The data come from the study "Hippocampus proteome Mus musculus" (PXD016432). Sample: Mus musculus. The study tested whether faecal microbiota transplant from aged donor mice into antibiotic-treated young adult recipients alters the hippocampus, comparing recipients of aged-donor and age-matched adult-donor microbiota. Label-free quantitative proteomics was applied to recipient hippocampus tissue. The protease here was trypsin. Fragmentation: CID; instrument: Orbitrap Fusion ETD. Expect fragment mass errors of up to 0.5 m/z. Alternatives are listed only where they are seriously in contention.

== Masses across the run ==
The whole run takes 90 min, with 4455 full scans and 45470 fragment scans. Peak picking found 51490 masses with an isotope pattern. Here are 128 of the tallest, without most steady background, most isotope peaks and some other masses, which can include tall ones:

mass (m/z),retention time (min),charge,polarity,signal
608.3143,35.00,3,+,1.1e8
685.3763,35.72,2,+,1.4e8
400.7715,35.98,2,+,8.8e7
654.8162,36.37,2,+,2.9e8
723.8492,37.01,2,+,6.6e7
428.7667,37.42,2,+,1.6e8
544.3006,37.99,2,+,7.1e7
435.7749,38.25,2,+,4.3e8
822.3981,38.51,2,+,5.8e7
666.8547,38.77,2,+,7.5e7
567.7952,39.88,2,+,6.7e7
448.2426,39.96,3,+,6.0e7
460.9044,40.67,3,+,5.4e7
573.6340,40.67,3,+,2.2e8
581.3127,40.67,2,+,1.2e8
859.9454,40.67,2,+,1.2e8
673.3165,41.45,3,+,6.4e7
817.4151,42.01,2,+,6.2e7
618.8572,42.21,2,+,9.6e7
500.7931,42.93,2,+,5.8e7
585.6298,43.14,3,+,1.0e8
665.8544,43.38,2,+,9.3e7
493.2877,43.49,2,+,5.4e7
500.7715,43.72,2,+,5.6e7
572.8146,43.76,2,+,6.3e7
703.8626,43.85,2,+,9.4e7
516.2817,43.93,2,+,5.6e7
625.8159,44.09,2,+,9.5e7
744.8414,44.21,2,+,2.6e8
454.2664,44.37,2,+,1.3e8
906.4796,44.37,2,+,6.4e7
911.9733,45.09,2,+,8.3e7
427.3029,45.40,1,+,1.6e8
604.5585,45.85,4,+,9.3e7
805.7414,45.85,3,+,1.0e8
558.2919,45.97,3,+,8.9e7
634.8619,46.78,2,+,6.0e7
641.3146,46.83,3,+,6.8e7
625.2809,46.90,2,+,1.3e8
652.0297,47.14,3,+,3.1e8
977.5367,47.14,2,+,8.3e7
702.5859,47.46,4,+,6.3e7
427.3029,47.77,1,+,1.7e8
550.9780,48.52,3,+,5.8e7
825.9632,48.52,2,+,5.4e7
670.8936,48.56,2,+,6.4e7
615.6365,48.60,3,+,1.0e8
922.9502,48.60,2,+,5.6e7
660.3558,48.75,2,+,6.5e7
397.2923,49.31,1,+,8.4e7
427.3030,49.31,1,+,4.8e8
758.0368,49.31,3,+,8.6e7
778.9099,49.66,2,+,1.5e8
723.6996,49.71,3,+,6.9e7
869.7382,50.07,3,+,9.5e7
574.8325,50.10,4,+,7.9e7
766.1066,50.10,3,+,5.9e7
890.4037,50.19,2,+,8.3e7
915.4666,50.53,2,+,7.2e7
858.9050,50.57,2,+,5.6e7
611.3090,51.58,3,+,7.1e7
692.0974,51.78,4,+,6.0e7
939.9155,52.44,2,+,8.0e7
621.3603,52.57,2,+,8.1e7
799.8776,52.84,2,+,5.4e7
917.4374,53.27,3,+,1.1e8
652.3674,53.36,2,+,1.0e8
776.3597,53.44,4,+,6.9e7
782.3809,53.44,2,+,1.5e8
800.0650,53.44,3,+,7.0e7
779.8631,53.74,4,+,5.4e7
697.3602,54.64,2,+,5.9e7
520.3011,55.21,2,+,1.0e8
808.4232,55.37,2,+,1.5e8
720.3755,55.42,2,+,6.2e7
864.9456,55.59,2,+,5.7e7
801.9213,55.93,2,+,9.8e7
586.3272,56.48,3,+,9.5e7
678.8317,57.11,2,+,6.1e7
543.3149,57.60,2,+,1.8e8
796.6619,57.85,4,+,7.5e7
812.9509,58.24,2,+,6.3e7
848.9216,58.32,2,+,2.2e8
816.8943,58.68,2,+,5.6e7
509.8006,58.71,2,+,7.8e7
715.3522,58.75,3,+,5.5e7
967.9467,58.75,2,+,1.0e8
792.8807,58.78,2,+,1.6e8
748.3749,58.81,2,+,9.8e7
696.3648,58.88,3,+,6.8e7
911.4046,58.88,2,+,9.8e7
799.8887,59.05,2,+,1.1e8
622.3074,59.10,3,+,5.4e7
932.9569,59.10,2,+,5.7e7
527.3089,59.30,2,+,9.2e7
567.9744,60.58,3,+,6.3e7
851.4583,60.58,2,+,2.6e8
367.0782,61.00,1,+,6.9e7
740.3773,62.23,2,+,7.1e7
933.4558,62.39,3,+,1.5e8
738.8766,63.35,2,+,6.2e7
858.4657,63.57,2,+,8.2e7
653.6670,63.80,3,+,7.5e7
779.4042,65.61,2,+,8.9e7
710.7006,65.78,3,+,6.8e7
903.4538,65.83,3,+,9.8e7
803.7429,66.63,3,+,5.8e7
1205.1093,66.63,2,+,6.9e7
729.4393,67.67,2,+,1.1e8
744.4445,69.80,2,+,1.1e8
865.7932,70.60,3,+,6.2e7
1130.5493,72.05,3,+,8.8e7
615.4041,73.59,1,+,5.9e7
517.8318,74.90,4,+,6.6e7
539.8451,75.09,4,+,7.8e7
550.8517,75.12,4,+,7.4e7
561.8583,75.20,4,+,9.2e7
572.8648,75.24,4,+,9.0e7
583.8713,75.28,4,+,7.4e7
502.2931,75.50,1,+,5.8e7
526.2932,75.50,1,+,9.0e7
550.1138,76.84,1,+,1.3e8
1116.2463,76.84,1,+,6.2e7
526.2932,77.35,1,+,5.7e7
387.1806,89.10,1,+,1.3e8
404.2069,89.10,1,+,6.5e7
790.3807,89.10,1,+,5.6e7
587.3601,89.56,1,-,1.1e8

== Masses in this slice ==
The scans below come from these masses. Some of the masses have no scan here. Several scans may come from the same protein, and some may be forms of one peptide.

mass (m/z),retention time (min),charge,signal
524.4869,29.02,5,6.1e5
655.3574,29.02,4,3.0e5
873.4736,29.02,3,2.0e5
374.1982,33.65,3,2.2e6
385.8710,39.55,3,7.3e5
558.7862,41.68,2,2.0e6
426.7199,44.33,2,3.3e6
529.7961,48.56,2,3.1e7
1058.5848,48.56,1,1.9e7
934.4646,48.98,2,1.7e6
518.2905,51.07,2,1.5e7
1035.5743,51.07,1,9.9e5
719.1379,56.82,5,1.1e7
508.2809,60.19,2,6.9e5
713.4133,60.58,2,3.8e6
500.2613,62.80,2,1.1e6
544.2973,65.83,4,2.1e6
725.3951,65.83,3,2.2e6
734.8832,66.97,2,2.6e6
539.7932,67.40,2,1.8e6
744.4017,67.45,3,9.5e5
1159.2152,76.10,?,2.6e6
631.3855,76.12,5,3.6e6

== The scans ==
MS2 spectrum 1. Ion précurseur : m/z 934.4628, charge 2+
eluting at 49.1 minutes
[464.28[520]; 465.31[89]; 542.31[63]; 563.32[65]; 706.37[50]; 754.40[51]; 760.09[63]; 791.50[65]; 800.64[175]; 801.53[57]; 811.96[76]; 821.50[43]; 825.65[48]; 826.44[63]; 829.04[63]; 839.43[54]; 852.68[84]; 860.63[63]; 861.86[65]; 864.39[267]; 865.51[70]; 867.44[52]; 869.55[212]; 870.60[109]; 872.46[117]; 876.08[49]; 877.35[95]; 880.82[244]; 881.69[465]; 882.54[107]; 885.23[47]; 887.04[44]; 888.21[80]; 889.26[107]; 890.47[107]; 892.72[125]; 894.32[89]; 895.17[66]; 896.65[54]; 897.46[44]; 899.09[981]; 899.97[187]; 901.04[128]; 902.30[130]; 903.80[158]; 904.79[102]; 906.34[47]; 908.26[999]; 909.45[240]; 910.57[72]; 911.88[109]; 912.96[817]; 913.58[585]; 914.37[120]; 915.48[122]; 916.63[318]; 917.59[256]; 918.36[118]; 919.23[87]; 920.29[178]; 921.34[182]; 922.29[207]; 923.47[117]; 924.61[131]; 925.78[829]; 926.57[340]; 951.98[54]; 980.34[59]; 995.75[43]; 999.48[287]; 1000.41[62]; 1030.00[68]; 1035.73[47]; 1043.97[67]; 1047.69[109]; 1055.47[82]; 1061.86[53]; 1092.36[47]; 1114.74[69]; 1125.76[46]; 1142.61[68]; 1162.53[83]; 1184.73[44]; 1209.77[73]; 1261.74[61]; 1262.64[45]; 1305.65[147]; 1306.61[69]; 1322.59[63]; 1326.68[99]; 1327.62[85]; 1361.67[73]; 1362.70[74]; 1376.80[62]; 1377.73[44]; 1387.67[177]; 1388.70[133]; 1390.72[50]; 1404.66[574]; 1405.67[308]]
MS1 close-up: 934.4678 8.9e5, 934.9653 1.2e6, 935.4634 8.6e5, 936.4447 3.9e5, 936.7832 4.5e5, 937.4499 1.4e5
Candidate peptides:
1. (+43.01)-AGRVDLVDESGYVPGYK	likely
Peak identities:
- 464.28: y4
- 465.31: y4+i
- 542.31: b5
- 563.32: y5
- 754.40: b7
- 869.55: b8
- 925.78: precursor-H2O^2
- 999.48: y9
- 1000.41: y9+i
- 1142.61: b11
- 1305.65: b12
- 1306.61: b12+i
- 1326.68: y12
- 1327.62: y12+i
- 1387.67: b13-NH3
- 1388.70: b13-NH3+i
- 1404.66: b13
- 1405.67: b13+i

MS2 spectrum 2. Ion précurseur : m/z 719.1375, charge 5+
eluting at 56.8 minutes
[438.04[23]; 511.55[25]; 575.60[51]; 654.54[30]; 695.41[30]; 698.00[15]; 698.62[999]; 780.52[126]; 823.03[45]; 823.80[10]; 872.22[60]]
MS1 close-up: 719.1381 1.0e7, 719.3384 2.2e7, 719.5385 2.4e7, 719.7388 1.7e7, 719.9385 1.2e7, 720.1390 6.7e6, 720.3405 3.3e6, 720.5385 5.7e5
Candidate peptides:
1. (+57.02)-FRC(+57.02)PEALFQPSFLGMESC(+57.02)GIHETTFNSIMK	long shot
2. FRC(+57.02)PEALFQPSFLGM(+57.02)ESC(+57.02)GIHETTFNSIMK	long shot
3. FRC(+57.02)PEALFQPSFLGMESC(+57.02)GIHETTFNSIM(+57.02)K	long shot
4. FRC(+57.02)PEALFQPSFLGMESC(+57.02)GIH(+57.02)ETTFNSIMK	long shot
Positional isomers that this scan does not fully resolve.
Peak identities (first sequence): none made

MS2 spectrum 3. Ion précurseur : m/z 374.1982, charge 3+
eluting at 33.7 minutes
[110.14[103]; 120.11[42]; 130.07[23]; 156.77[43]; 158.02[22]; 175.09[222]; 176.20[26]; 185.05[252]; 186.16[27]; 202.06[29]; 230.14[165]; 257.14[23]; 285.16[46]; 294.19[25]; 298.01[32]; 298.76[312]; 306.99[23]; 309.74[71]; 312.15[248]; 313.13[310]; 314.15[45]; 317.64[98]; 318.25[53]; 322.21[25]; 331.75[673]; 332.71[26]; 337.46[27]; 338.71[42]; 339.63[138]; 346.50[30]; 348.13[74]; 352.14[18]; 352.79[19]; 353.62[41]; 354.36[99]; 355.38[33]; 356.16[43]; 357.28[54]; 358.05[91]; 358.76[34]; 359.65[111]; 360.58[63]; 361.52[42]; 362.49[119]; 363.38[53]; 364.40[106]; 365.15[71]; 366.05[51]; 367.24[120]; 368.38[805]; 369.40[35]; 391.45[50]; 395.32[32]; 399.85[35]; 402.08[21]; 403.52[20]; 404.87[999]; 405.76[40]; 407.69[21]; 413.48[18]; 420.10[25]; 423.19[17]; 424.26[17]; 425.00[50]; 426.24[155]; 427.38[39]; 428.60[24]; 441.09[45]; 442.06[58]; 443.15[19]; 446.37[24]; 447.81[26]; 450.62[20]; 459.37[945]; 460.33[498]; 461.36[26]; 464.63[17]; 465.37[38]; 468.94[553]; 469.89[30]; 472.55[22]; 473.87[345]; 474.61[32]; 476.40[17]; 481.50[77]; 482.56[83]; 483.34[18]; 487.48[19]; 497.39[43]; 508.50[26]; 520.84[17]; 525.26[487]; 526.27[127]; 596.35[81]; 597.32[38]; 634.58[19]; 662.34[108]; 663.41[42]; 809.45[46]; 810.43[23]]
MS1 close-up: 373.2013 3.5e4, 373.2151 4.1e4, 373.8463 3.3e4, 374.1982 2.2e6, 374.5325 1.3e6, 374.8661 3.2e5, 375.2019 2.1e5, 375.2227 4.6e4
Candidate peptides:
1. (+57.02)-RMGPPVGGHR	toss-up
2. RM(+57.02)GPPVGGHR	long shot
Positional isomers that this scan does not fully resolve.
Peak identities (first sequence):
- 110.14: imm H
- 175.09: y1
- 185.05: y3^2
- 298.76: b5^2
- 312.15: y2
- 339.63: b6-NH3^2 or b6-H2O^2
- 368.38: precursor-H2O^3
- 402.08: b3
- 426.24: y4
- 427.38: y4+i
- 473.87: b9^2
- 525.26: y5
- 526.27: y5+i
- 596.35: b5
- 597.32: b5+i
- 809.45: b8
- 810.43: b8+i

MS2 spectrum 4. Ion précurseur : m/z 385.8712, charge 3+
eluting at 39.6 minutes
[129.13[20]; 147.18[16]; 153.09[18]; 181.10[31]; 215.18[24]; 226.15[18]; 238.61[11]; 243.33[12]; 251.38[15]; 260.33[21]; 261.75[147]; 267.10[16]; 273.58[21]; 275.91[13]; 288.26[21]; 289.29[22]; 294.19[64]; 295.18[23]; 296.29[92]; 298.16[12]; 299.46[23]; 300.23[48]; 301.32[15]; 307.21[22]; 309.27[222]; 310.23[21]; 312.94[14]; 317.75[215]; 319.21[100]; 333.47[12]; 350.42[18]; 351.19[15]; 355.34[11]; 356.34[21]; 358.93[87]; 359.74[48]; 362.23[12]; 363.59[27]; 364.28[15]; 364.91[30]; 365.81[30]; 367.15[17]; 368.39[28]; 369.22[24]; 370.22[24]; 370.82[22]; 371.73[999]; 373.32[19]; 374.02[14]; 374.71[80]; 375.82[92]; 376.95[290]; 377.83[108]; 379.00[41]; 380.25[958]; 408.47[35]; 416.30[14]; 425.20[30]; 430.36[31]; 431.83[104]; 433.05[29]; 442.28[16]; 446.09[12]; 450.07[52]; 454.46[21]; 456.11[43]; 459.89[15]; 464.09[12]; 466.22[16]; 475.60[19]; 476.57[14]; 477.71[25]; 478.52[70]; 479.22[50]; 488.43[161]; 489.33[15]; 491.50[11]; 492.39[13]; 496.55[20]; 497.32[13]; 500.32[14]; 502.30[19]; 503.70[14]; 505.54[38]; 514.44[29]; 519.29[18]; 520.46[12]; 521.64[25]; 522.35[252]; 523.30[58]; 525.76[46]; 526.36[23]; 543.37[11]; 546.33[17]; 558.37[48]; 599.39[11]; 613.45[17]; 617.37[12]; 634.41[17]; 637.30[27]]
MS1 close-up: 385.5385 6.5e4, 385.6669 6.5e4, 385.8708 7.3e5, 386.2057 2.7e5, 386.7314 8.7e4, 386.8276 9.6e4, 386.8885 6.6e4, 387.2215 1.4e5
Candidate peptides:
1. (+43.01)-HLPKDPMFK	very likely
Peak identities:
- 181.10: b1
- 261.75: y4^2
- 317.75: b5^2
- 319.21: y5^2
- 380.25: precursor-H2O^3
- 425.20: y3
- 431.83: y7^2 or b7^2
- 488.43: y8^2
- 522.35: y4
- 523.30: y4+i
- 637.30: y5

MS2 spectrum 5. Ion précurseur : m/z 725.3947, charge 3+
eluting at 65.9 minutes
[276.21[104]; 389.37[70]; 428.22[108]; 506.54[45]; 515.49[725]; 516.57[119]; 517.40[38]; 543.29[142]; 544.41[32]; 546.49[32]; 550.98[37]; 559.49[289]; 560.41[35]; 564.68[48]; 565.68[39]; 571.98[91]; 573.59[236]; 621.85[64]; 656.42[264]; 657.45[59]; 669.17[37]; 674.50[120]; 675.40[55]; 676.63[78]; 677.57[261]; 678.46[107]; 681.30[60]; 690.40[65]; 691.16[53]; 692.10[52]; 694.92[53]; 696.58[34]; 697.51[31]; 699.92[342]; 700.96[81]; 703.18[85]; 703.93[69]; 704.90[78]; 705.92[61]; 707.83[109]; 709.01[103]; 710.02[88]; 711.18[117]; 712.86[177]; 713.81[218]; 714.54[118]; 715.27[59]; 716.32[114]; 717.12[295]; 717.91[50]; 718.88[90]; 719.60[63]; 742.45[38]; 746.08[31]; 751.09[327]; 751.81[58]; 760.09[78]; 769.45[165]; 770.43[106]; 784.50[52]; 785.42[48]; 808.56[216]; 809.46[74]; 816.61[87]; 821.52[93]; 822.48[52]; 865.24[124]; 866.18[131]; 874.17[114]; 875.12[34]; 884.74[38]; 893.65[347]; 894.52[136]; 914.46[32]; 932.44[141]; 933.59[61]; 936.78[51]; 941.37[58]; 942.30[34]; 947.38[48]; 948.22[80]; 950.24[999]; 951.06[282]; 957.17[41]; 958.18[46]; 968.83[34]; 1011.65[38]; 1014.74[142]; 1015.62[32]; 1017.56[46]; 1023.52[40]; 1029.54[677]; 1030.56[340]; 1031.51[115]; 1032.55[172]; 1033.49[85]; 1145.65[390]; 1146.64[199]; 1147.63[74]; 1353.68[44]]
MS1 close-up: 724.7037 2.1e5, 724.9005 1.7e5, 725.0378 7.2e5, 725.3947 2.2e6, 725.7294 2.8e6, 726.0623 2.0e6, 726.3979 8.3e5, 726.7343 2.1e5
Candidate peptides:
1. FKLGLDFPNLPYLIDGSHK	near certain
Peak identities:
- 276.21: b2
- 389.37: b3
- 428.22: y4
- 515.49: y9^2
- 543.29: y5
- 544.41: y5+i
- 559.49: b5
- 560.41: b5+i
- 571.98: y10^2
- 573.59: b10^2
- 621.85: b11^2
- 656.42: y6 or b6-H2O
- 674.50: b6
- 675.40: b6+i
- 677.57: y12^2
- 751.09: y13^2
- 760.09: b13^2
- 769.45: y7
- 770.43: y7+i
- 808.56: y14^2
- 816.61: b14^2
- 821.52: b7
- 822.48: b7+i
- 865.24: y15^2 or b15-H2O^2
- 874.17: b15^2
- 893.65: y16^2
- 914.46: y8-H2O
- 932.44: y8
- 933.59: y8+i
- 950.24: y17^2
- 1014.74: b18^2
- 1029.54: y9
- 1030.56: y9+i
- 1032.55: b9
- 1033.49: b9+i
- 1145.65: b10
- 1146.64: b10+i
- 1353.68: y12

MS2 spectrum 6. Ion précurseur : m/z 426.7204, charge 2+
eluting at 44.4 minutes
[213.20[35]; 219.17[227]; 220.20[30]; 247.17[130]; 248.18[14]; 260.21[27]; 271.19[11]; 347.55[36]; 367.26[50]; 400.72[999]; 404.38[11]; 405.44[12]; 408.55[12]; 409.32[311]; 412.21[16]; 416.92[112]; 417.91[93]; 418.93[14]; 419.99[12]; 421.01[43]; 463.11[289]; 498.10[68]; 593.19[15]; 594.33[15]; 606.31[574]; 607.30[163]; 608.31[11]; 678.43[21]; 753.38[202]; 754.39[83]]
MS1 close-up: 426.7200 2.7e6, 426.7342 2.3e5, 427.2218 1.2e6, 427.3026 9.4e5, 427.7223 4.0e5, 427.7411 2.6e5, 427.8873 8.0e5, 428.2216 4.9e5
Candidate peptides:
1. (+43.01)-MLMSSIK	very likely
Peak identities: none made

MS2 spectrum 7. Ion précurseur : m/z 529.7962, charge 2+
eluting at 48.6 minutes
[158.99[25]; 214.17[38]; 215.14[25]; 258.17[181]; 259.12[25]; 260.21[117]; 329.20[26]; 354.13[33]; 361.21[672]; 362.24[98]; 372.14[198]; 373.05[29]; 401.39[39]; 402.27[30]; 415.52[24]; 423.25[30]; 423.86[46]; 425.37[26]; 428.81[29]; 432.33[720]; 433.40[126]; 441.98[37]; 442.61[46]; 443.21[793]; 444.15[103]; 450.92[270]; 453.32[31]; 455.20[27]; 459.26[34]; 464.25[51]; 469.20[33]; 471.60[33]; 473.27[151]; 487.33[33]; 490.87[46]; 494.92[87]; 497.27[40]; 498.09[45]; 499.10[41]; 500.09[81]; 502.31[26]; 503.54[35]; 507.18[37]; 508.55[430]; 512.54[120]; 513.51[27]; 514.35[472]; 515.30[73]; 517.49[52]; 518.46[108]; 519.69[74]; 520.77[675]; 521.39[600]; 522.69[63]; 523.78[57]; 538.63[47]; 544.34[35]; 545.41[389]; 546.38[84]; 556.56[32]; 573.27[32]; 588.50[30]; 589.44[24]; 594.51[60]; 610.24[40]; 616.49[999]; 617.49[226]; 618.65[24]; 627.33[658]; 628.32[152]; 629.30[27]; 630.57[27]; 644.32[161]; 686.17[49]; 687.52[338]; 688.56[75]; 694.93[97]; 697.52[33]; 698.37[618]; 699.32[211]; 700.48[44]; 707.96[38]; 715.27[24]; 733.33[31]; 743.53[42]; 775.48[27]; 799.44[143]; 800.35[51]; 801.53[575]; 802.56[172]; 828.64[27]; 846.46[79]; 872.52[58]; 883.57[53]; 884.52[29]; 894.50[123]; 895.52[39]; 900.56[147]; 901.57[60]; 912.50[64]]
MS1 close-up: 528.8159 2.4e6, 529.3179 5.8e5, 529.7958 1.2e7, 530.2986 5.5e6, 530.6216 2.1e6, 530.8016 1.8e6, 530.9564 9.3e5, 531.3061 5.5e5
Candidate peptides:
1. EIEAAIERK	very likely
Peak identities:
- 354.13: b3-H2O
- 372.14: b3
- 373.05: b3+i
- 432.33: y3
- 433.40: y3+i
- 443.21: b4
- 444.15: b4+i
- 514.35: b5
- 515.30: b5+i
- 520.77: precursor-H2O^2
- 545.41: y4
- 546.38: y4+i
- 616.49: y5
- 617.49: y5+i
- 627.33: b6
- 628.32: b6+i
- 687.52: y6
- 688.56: y6+i
- 799.44: y7-NH3
- 800.35: y7-NH3+i
- 894.50: b8-H2O
- 912.50: b8

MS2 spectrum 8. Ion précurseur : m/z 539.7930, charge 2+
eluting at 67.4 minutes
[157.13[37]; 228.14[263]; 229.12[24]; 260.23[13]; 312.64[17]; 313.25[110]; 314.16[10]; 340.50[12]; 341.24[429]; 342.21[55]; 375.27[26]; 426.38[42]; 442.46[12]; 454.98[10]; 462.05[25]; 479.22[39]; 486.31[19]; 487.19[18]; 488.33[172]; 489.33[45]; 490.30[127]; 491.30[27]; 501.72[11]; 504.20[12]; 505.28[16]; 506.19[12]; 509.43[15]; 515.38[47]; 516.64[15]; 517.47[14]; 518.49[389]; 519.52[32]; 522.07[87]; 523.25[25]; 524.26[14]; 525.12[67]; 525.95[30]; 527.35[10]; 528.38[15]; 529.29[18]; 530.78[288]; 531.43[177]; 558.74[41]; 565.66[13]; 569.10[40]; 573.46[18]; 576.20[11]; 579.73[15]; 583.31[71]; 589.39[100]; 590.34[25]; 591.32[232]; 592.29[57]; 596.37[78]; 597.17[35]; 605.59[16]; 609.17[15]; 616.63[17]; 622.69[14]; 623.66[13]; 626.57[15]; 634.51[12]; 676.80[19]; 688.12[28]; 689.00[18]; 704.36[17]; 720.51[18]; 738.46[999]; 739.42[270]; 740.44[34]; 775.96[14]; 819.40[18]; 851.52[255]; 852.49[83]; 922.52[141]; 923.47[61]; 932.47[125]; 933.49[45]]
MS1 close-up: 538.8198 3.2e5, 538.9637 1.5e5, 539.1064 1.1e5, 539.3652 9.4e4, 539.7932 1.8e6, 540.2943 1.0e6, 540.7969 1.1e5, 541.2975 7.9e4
Candidate peptides:
1. (+43.01)-LAIFTDDIK	very likely
Peak identities:
- 157.13: b1
- 228.14: b2
- 313.25: a3
- 341.24: b3
- 375.27: y3
- 426.38: y7^2
- 488.33: b4
- 489.33: b4+i
- 490.30: y4
- 491.30: y4+i
- 530.78: precursor-H2O^2
- 589.39: b5
- 590.34: b5+i
- 591.32: y5
- 592.29: y5+i
- 738.46: y6
- 739.42: y6+i
- 851.52: y7
- 852.49: y7+i
- 922.52: y8
- 923.47: y8+i
- 932.47: b8
- 933.49: b8+i

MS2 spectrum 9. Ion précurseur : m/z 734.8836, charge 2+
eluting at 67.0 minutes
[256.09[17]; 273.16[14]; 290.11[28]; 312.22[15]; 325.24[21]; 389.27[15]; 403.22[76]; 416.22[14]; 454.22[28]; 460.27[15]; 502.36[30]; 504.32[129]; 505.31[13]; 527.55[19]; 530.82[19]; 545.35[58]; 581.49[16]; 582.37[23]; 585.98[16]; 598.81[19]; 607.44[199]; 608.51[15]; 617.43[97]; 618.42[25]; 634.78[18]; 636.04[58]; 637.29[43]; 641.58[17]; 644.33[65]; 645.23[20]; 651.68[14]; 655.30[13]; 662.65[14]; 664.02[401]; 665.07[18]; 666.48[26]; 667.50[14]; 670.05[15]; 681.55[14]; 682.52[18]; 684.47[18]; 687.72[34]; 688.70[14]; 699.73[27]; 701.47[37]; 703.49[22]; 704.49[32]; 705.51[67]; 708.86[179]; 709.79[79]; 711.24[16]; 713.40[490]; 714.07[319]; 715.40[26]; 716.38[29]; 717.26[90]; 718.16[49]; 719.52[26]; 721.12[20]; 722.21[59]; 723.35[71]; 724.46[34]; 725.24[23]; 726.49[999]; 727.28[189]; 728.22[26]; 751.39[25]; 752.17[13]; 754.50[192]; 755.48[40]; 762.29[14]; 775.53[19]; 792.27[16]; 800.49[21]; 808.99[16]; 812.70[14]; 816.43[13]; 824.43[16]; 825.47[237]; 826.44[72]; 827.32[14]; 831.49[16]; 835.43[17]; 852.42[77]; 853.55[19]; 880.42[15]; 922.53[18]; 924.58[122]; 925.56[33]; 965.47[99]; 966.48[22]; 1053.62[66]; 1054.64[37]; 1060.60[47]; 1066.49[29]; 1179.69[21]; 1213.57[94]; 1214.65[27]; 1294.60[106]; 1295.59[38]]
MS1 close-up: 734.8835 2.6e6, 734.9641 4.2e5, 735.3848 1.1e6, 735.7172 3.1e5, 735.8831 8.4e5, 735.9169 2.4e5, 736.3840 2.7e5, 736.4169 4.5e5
Candidate peptides:
1. (+43.01)-VIC(+57.02)EVAHITLDR	very likely
Peak identities:
- 290.11: y2
- 403.22: y3
- 504.32: y4
- 505.31: y4+i
- 545.35: b4
- 607.44: y10^2
- 617.43: y5
- 618.42: y5+i
- 644.33: b5
- 645.23: b5+i
- 664.02: y11^2
- 715.40: b6
- 754.50: y6
- 755.48: y6+i
- 825.47: y7
- 826.44: y7+i
- 852.42: b7
- 853.55: b7+i
- 924.58: y8
- 925.56: y8+i
- 965.47: b8
- 966.48: b8+i
- 1053.62: y9
- 1054.64: y9+i
- 1066.49: b9
- 1179.69: b10
- 1213.57: y10
- 1214.65: y10+i
- 1294.60: b11
- 1295.59: b11+i

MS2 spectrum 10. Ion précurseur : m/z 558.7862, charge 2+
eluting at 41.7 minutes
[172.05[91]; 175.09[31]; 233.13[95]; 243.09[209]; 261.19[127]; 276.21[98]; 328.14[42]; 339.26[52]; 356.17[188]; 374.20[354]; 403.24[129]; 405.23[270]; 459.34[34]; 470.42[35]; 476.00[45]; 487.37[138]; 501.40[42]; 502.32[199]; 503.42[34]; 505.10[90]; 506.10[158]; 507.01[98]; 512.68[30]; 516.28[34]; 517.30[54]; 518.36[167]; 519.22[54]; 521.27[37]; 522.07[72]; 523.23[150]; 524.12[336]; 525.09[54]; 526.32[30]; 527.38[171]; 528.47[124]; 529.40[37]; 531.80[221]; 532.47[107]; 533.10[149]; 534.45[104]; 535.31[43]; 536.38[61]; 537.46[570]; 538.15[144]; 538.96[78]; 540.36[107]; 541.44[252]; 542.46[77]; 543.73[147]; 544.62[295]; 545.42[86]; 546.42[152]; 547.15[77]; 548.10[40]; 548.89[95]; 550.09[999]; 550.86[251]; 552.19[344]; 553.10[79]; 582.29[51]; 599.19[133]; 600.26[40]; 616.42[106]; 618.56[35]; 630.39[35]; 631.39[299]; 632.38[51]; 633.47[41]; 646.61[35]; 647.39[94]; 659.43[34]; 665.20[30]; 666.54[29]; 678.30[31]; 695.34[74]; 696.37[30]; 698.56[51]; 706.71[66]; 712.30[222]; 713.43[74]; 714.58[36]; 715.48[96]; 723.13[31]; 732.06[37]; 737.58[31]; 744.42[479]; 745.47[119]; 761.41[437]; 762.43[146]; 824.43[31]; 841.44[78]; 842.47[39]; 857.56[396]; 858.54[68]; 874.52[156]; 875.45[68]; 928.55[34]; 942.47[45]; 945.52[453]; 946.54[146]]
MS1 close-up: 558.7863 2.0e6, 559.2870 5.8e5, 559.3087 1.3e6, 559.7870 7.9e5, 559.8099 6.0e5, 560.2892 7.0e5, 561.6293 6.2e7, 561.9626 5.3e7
Candidate peptides:
1. (+43.01)-QALNEIETR	very likely
Peak identities:
- 172.05: b1
- 175.09: y1
- 243.09: b2
- 276.21: y2
- 328.14: a3
- 339.26: b3-NH3
- 356.17: b3
- 405.23: y3
- 518.36: y4
- 519.22: y4+i
- 550.09: precursor-H2O^2
- 582.29: b5-NH3
- 599.19: b5
- 600.26: b5+i
- 630.39: y5-NH3
- 647.39: y5
- 695.34: b6-NH3
- 696.37: b6-NH3+i
- 712.30: b6
- 713.43: b6+i
- 744.42: y6-NH3
- 745.47: y6-NH3+i
- 761.41: y6
- 762.43: y6+i
- 824.43: b7-NH3
- 841.44: b7
- 842.47: b7+i
- 874.52: y7
- 875.45: y7+i
- 928.55: y8-NH3
- 942.47: b8
- 945.52: y8
- 946.54: y8+i

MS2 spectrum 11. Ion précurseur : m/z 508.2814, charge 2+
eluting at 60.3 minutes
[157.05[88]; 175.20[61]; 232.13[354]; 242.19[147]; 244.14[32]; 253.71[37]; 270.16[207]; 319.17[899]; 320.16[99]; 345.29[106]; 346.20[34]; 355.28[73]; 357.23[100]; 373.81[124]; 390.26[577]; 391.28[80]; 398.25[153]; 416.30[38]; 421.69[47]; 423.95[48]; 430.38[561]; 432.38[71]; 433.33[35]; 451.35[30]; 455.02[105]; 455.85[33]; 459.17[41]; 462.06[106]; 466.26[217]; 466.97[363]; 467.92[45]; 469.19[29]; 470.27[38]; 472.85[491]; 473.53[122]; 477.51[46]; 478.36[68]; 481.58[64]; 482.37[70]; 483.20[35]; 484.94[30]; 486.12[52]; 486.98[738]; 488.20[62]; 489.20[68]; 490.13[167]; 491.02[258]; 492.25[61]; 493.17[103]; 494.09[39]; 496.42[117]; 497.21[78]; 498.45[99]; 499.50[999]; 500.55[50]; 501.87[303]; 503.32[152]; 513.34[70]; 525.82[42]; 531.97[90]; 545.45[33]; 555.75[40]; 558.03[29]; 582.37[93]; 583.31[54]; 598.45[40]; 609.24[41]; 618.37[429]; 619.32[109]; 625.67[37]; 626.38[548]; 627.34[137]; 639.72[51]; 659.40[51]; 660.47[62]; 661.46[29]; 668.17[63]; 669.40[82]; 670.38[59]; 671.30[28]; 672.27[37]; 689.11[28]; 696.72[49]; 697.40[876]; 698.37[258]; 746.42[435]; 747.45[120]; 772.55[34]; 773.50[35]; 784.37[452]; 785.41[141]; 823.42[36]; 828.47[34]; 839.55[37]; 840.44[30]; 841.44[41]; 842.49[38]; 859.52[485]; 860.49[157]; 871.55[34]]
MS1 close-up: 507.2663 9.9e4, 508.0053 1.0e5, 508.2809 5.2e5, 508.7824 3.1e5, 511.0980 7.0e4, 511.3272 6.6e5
Candidate peptides:
1. SSQLLPASGR	near certain
Peak identities:
- 157.05: b2-H2O
- 232.13: y2
- 319.17: y3
- 357.23: y7^2
- 390.26: y4
- 391.28: y4+i
- 398.25: b4-H2O
- 416.30: b4
- 470.27: y5-NH3
- 499.50: precursor-H2O^2
- 582.37: y6-H2O
- 626.38: b6
- 627.34: b6+i
- 669.40: a7
- 697.40: b7
- 698.37: b7+i
- 784.37: b8
- 785.41: b8+i

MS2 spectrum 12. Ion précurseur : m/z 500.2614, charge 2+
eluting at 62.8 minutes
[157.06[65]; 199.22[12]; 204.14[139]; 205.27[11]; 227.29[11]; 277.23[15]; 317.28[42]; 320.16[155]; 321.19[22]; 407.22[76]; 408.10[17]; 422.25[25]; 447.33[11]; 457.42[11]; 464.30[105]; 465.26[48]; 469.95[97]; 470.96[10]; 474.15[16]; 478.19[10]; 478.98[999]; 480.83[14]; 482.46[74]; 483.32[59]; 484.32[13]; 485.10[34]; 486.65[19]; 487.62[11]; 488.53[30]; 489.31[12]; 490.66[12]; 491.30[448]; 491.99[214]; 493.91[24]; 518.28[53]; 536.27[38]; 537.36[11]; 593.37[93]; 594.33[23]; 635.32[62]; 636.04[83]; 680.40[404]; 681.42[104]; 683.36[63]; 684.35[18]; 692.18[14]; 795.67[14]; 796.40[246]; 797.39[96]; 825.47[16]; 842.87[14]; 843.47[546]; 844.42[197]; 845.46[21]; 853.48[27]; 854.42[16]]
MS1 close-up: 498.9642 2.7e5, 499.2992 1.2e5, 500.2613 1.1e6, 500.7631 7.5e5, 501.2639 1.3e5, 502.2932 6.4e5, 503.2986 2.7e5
Candidate peptides:
1. (+43.01)-LYSEFLGK	very likely
Peak identities:
- 157.06: b1
- 204.14: y2
- 317.28: y3
- 320.16: b2
- 407.22: b3
- 408.10: b3+i
- 422.25: y7^2
- 464.30: y4
- 491.30: precursor-H2O^2
- 518.28: b4-H2O
- 536.27: b4
- 537.36: b4+i
- 593.37: y5
- 594.33: y5+i
- 680.40: y6
- 681.42: y6+i
- 683.36: b5
- 684.35: b5+i
- 796.40: b6
- 797.39: b6+i
- 843.47: y7
- 844.42: y7+i
- 853.48: b7
- 854.42: b7+i

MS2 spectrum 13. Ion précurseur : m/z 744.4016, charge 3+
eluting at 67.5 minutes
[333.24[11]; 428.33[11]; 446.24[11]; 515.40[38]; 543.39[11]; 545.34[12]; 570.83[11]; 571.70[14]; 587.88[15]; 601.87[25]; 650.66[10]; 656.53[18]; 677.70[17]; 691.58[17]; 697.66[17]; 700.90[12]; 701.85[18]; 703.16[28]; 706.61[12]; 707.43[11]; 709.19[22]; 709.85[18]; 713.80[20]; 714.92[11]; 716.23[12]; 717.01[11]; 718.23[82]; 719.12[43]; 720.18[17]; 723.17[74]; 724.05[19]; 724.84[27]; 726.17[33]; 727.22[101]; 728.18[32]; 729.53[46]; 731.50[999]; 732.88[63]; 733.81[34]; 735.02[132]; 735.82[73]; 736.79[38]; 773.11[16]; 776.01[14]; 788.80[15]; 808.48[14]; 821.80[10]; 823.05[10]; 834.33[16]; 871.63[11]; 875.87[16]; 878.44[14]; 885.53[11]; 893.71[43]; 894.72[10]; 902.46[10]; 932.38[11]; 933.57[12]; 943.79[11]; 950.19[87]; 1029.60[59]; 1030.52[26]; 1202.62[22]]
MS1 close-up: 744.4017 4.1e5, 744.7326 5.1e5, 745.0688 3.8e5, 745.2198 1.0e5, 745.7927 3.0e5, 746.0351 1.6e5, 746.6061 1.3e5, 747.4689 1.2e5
Against scan 5, the neutral mass is about 57.02 Da heavier. The peaks in common include that scan's y9, y9^2 and y17^2. Moved by the same mass, divided by the ion's charge: scan 5's b6 to 731.50, b10 to 1202.62, b10^2 to 601.87.
Candidate peptides:
1. (+57.02)-FKLGLDFPNLPYLIDGSHK	likely
Peak identities:
- 515.40: y9^2
- 601.87: b10^2
- 723.17: b12-H2O^2
- 731.50: b6
- 950.19: y17^2
- 1029.60: y9
- 1030.52: y9+i
- 1202.62: b10

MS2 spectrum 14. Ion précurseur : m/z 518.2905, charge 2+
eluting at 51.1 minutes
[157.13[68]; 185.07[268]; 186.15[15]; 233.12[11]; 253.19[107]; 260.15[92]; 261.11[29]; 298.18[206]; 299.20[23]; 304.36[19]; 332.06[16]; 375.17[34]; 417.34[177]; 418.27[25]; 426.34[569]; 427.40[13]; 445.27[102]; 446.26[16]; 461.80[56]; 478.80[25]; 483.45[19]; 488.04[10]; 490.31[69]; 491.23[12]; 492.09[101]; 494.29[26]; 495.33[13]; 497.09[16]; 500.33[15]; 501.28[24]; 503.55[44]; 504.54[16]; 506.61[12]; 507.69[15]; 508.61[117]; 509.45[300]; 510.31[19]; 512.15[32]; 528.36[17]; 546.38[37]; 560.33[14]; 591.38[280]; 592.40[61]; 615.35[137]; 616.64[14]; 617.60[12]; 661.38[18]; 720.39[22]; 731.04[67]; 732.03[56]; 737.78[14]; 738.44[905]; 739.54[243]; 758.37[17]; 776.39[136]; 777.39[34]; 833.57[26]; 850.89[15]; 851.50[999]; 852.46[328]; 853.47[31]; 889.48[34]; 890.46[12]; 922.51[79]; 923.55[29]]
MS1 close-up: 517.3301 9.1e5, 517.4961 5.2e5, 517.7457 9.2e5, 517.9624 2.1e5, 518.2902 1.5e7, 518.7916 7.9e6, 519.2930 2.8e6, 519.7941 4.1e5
Relative to scan 8, the neutral mass is about 43.01 Da lighter. Recurring here: scan 8's y3, y4, y5, y6, y7, y7^2 and y8. Moved by the same mass: scan 8's b2 to 185.07, b3 to 298.18, b4 to 445.27, b5 to 546.38, b8 to 889.48.
Candidate peptides:
1. LAIFTDDIK	near certain
Peak identities:
- 157.13: a2
- 185.07: b2
- 260.15: y2
- 298.18: b3
- 375.17: y3
- 417.34: a4 or y7-H2O^2
- 426.34: y7^2
- 445.27: b4
- 446.26: b4+i
- 461.80: y8^2
- 490.31: y4
- 491.23: y4+i
- 509.45: precursor-H2O^2
- 546.38: b5
- 591.38: y5
- 592.40: y5+i
- 720.39: y6-H2O
- 738.44: y6
- 739.54: y6+i
- 776.39: b7
- 777.39: b7+i
- 833.57: y7-H2O
- 851.50: y7
- 852.46: y7+i
- 889.48: b8
- 890.46: b8+i
- 922.51: y8
- 923.55: y8+i

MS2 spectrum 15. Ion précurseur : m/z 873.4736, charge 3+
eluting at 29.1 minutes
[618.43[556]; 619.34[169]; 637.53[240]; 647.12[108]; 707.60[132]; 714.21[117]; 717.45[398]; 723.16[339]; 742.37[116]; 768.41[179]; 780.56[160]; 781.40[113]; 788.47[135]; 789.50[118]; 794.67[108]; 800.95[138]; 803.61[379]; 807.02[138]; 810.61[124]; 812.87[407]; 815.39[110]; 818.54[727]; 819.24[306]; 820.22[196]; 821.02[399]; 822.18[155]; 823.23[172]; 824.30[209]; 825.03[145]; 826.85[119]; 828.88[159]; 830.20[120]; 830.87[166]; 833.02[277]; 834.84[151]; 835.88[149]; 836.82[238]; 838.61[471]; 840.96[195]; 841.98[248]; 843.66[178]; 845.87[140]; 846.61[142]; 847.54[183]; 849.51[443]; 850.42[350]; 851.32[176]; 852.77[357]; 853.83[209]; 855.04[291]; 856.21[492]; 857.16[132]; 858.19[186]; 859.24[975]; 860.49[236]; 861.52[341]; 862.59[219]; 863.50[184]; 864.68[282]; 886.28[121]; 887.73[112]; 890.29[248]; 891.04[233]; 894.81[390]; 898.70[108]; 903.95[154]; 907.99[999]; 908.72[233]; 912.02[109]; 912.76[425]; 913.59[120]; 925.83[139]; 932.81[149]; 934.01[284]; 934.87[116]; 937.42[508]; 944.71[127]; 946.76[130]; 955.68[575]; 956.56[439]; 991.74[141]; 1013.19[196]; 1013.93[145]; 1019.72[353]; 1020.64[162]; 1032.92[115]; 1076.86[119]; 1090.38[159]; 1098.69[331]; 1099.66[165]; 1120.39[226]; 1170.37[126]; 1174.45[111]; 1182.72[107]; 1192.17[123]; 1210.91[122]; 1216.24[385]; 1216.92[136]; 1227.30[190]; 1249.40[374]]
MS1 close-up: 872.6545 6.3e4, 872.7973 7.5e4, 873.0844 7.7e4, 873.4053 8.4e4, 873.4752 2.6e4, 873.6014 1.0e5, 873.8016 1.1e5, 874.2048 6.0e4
Candidate peptides:
1. KGGHSSTLPESFENKPSKPIPKPR	very likely
Peak identities:
- 707.60: y6
- 768.41: b8
- 812.87: y14^2
- 1019.72: y9
- 1020.64: y9+i
- 1076.86: y19^2
- 1120.39: y20^2

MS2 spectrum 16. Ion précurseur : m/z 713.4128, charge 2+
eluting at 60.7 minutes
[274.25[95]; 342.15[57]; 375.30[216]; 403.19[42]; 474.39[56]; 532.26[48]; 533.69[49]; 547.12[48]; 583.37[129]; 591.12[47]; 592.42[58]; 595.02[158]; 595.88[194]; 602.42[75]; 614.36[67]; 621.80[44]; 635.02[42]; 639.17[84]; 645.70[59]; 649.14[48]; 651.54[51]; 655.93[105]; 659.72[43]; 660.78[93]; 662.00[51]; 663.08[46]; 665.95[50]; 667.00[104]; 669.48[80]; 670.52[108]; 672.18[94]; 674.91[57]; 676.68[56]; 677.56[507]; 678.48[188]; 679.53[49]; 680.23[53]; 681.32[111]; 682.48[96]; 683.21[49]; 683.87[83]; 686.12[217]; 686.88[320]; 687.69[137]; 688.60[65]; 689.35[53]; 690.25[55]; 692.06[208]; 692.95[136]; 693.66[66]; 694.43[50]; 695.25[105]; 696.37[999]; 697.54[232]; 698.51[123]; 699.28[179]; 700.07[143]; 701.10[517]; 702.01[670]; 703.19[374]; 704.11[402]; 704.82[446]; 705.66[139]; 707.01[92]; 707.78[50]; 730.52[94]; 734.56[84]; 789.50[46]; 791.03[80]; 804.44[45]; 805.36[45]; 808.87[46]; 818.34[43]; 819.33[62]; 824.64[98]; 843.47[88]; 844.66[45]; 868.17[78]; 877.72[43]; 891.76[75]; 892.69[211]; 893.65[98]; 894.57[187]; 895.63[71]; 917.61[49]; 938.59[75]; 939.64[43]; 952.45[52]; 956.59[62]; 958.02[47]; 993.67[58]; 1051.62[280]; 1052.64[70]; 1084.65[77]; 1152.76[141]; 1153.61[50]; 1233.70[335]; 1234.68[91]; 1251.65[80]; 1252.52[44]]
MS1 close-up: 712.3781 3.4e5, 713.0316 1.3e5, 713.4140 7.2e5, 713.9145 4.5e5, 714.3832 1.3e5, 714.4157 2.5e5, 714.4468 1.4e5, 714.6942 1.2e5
Candidate peptides:
1. ERIAEPNKLTVR	likely
2. HVMLGISVTITVR	long shot
Another sequence also explains some of the peaks.
Peak identities (first sequence):
- 274.25: y2
- 375.30: y3
- 696.37: b6
- 697.54: b6+i
- 704.82: precursor-H2O^2
- 730.52: y6
- 956.59: y8
- 1051.62: b9
- 1052.64: b9+i
- 1152.76: b10
- 1153.61: b10+i
- 1233.70: b11-H2O
- 1251.65: b11
- 1252.52: b11+i

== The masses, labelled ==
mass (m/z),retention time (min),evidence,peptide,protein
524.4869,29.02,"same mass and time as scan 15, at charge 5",KGGHSSTLPESFENKPSKPIPKPR,Anks1b
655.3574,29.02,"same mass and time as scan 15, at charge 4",KGGHSSTLPESFENKPSKPIPKPR,Anks1b
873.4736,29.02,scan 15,KGGHSSTLPESFENKPSKPIPKPR,Anks1b
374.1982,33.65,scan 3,(+57.02)-RMGPPVGGHR (uncertain),"Hnrnpl, if the peptide is right"
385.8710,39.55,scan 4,(+43.01)-HLPKDPMFK,Cs
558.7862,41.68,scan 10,(+43.01)-QALNEIETR,Stx1b
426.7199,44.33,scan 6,(+43.01)-MLMSSIK,Impa1
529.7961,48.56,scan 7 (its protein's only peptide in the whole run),EIEAAIERK,Relb (rests on one peptide)
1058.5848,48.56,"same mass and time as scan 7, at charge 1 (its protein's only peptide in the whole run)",EIEAAIERK,Relb (rests on one peptide)
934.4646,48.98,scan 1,(+43.01)-AGRVDLVDESGYVPGYK (uncertain),"Tppp, if the peptide is right"
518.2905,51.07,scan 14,LAIFTDDIK,Stx1b
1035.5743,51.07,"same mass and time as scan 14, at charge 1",LAIFTDDIK,Stx1b
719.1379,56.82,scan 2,(+57.02)-FRC(+57.02)PEALFQPSFLGMESC(+57.02)GIHETTFNSIMK (only a guess),"Actg1 (or a close relative), if the peptide is right"
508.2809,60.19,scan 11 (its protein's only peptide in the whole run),SSQLLPASGR,Npas2 (rests on one peptide)
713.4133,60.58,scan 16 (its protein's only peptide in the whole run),ERIAEPNKLTVR (uncertain),"Srpx, if the peptide is right (rests on one peptide)"
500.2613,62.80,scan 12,(+43.01)-LYSEFLGK,Gstm1 (or a close relative)
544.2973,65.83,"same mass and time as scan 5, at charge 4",FKLGLDFPNLPYLIDGSHK,Gstm1 (or a close relative)
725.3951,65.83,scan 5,FKLGLDFPNLPYLIDGSHK,Gstm1 (or a close relative)
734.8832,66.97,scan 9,(+43.01)-VIC(+57.02)EVAHITLDR,Sirpa
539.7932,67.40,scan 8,(+43.01)-LAIFTDDIK,Stx1b
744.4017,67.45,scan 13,(+57.02)-FKLGLDFPNLPYLIDGSHK (uncertain),"Gstm1 (or a close relative), if the peptide is right"
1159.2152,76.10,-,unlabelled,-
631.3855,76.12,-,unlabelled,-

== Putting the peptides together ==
- Scans 5 and 12: 2 peptides of Glutathione S-transferase Mu 1 (Gstm1, P10649). These scans cover residues 51-69 and 137-144 of its 218 residues. Each could also come from a close relative. Scan 13 may belong here too.
- Scans 8, 10 and 14: 2 peptides of Syntaxin-1B (Stx1b, P61264). These scans cover residues 173-181 and 189-197 of its 288 residues.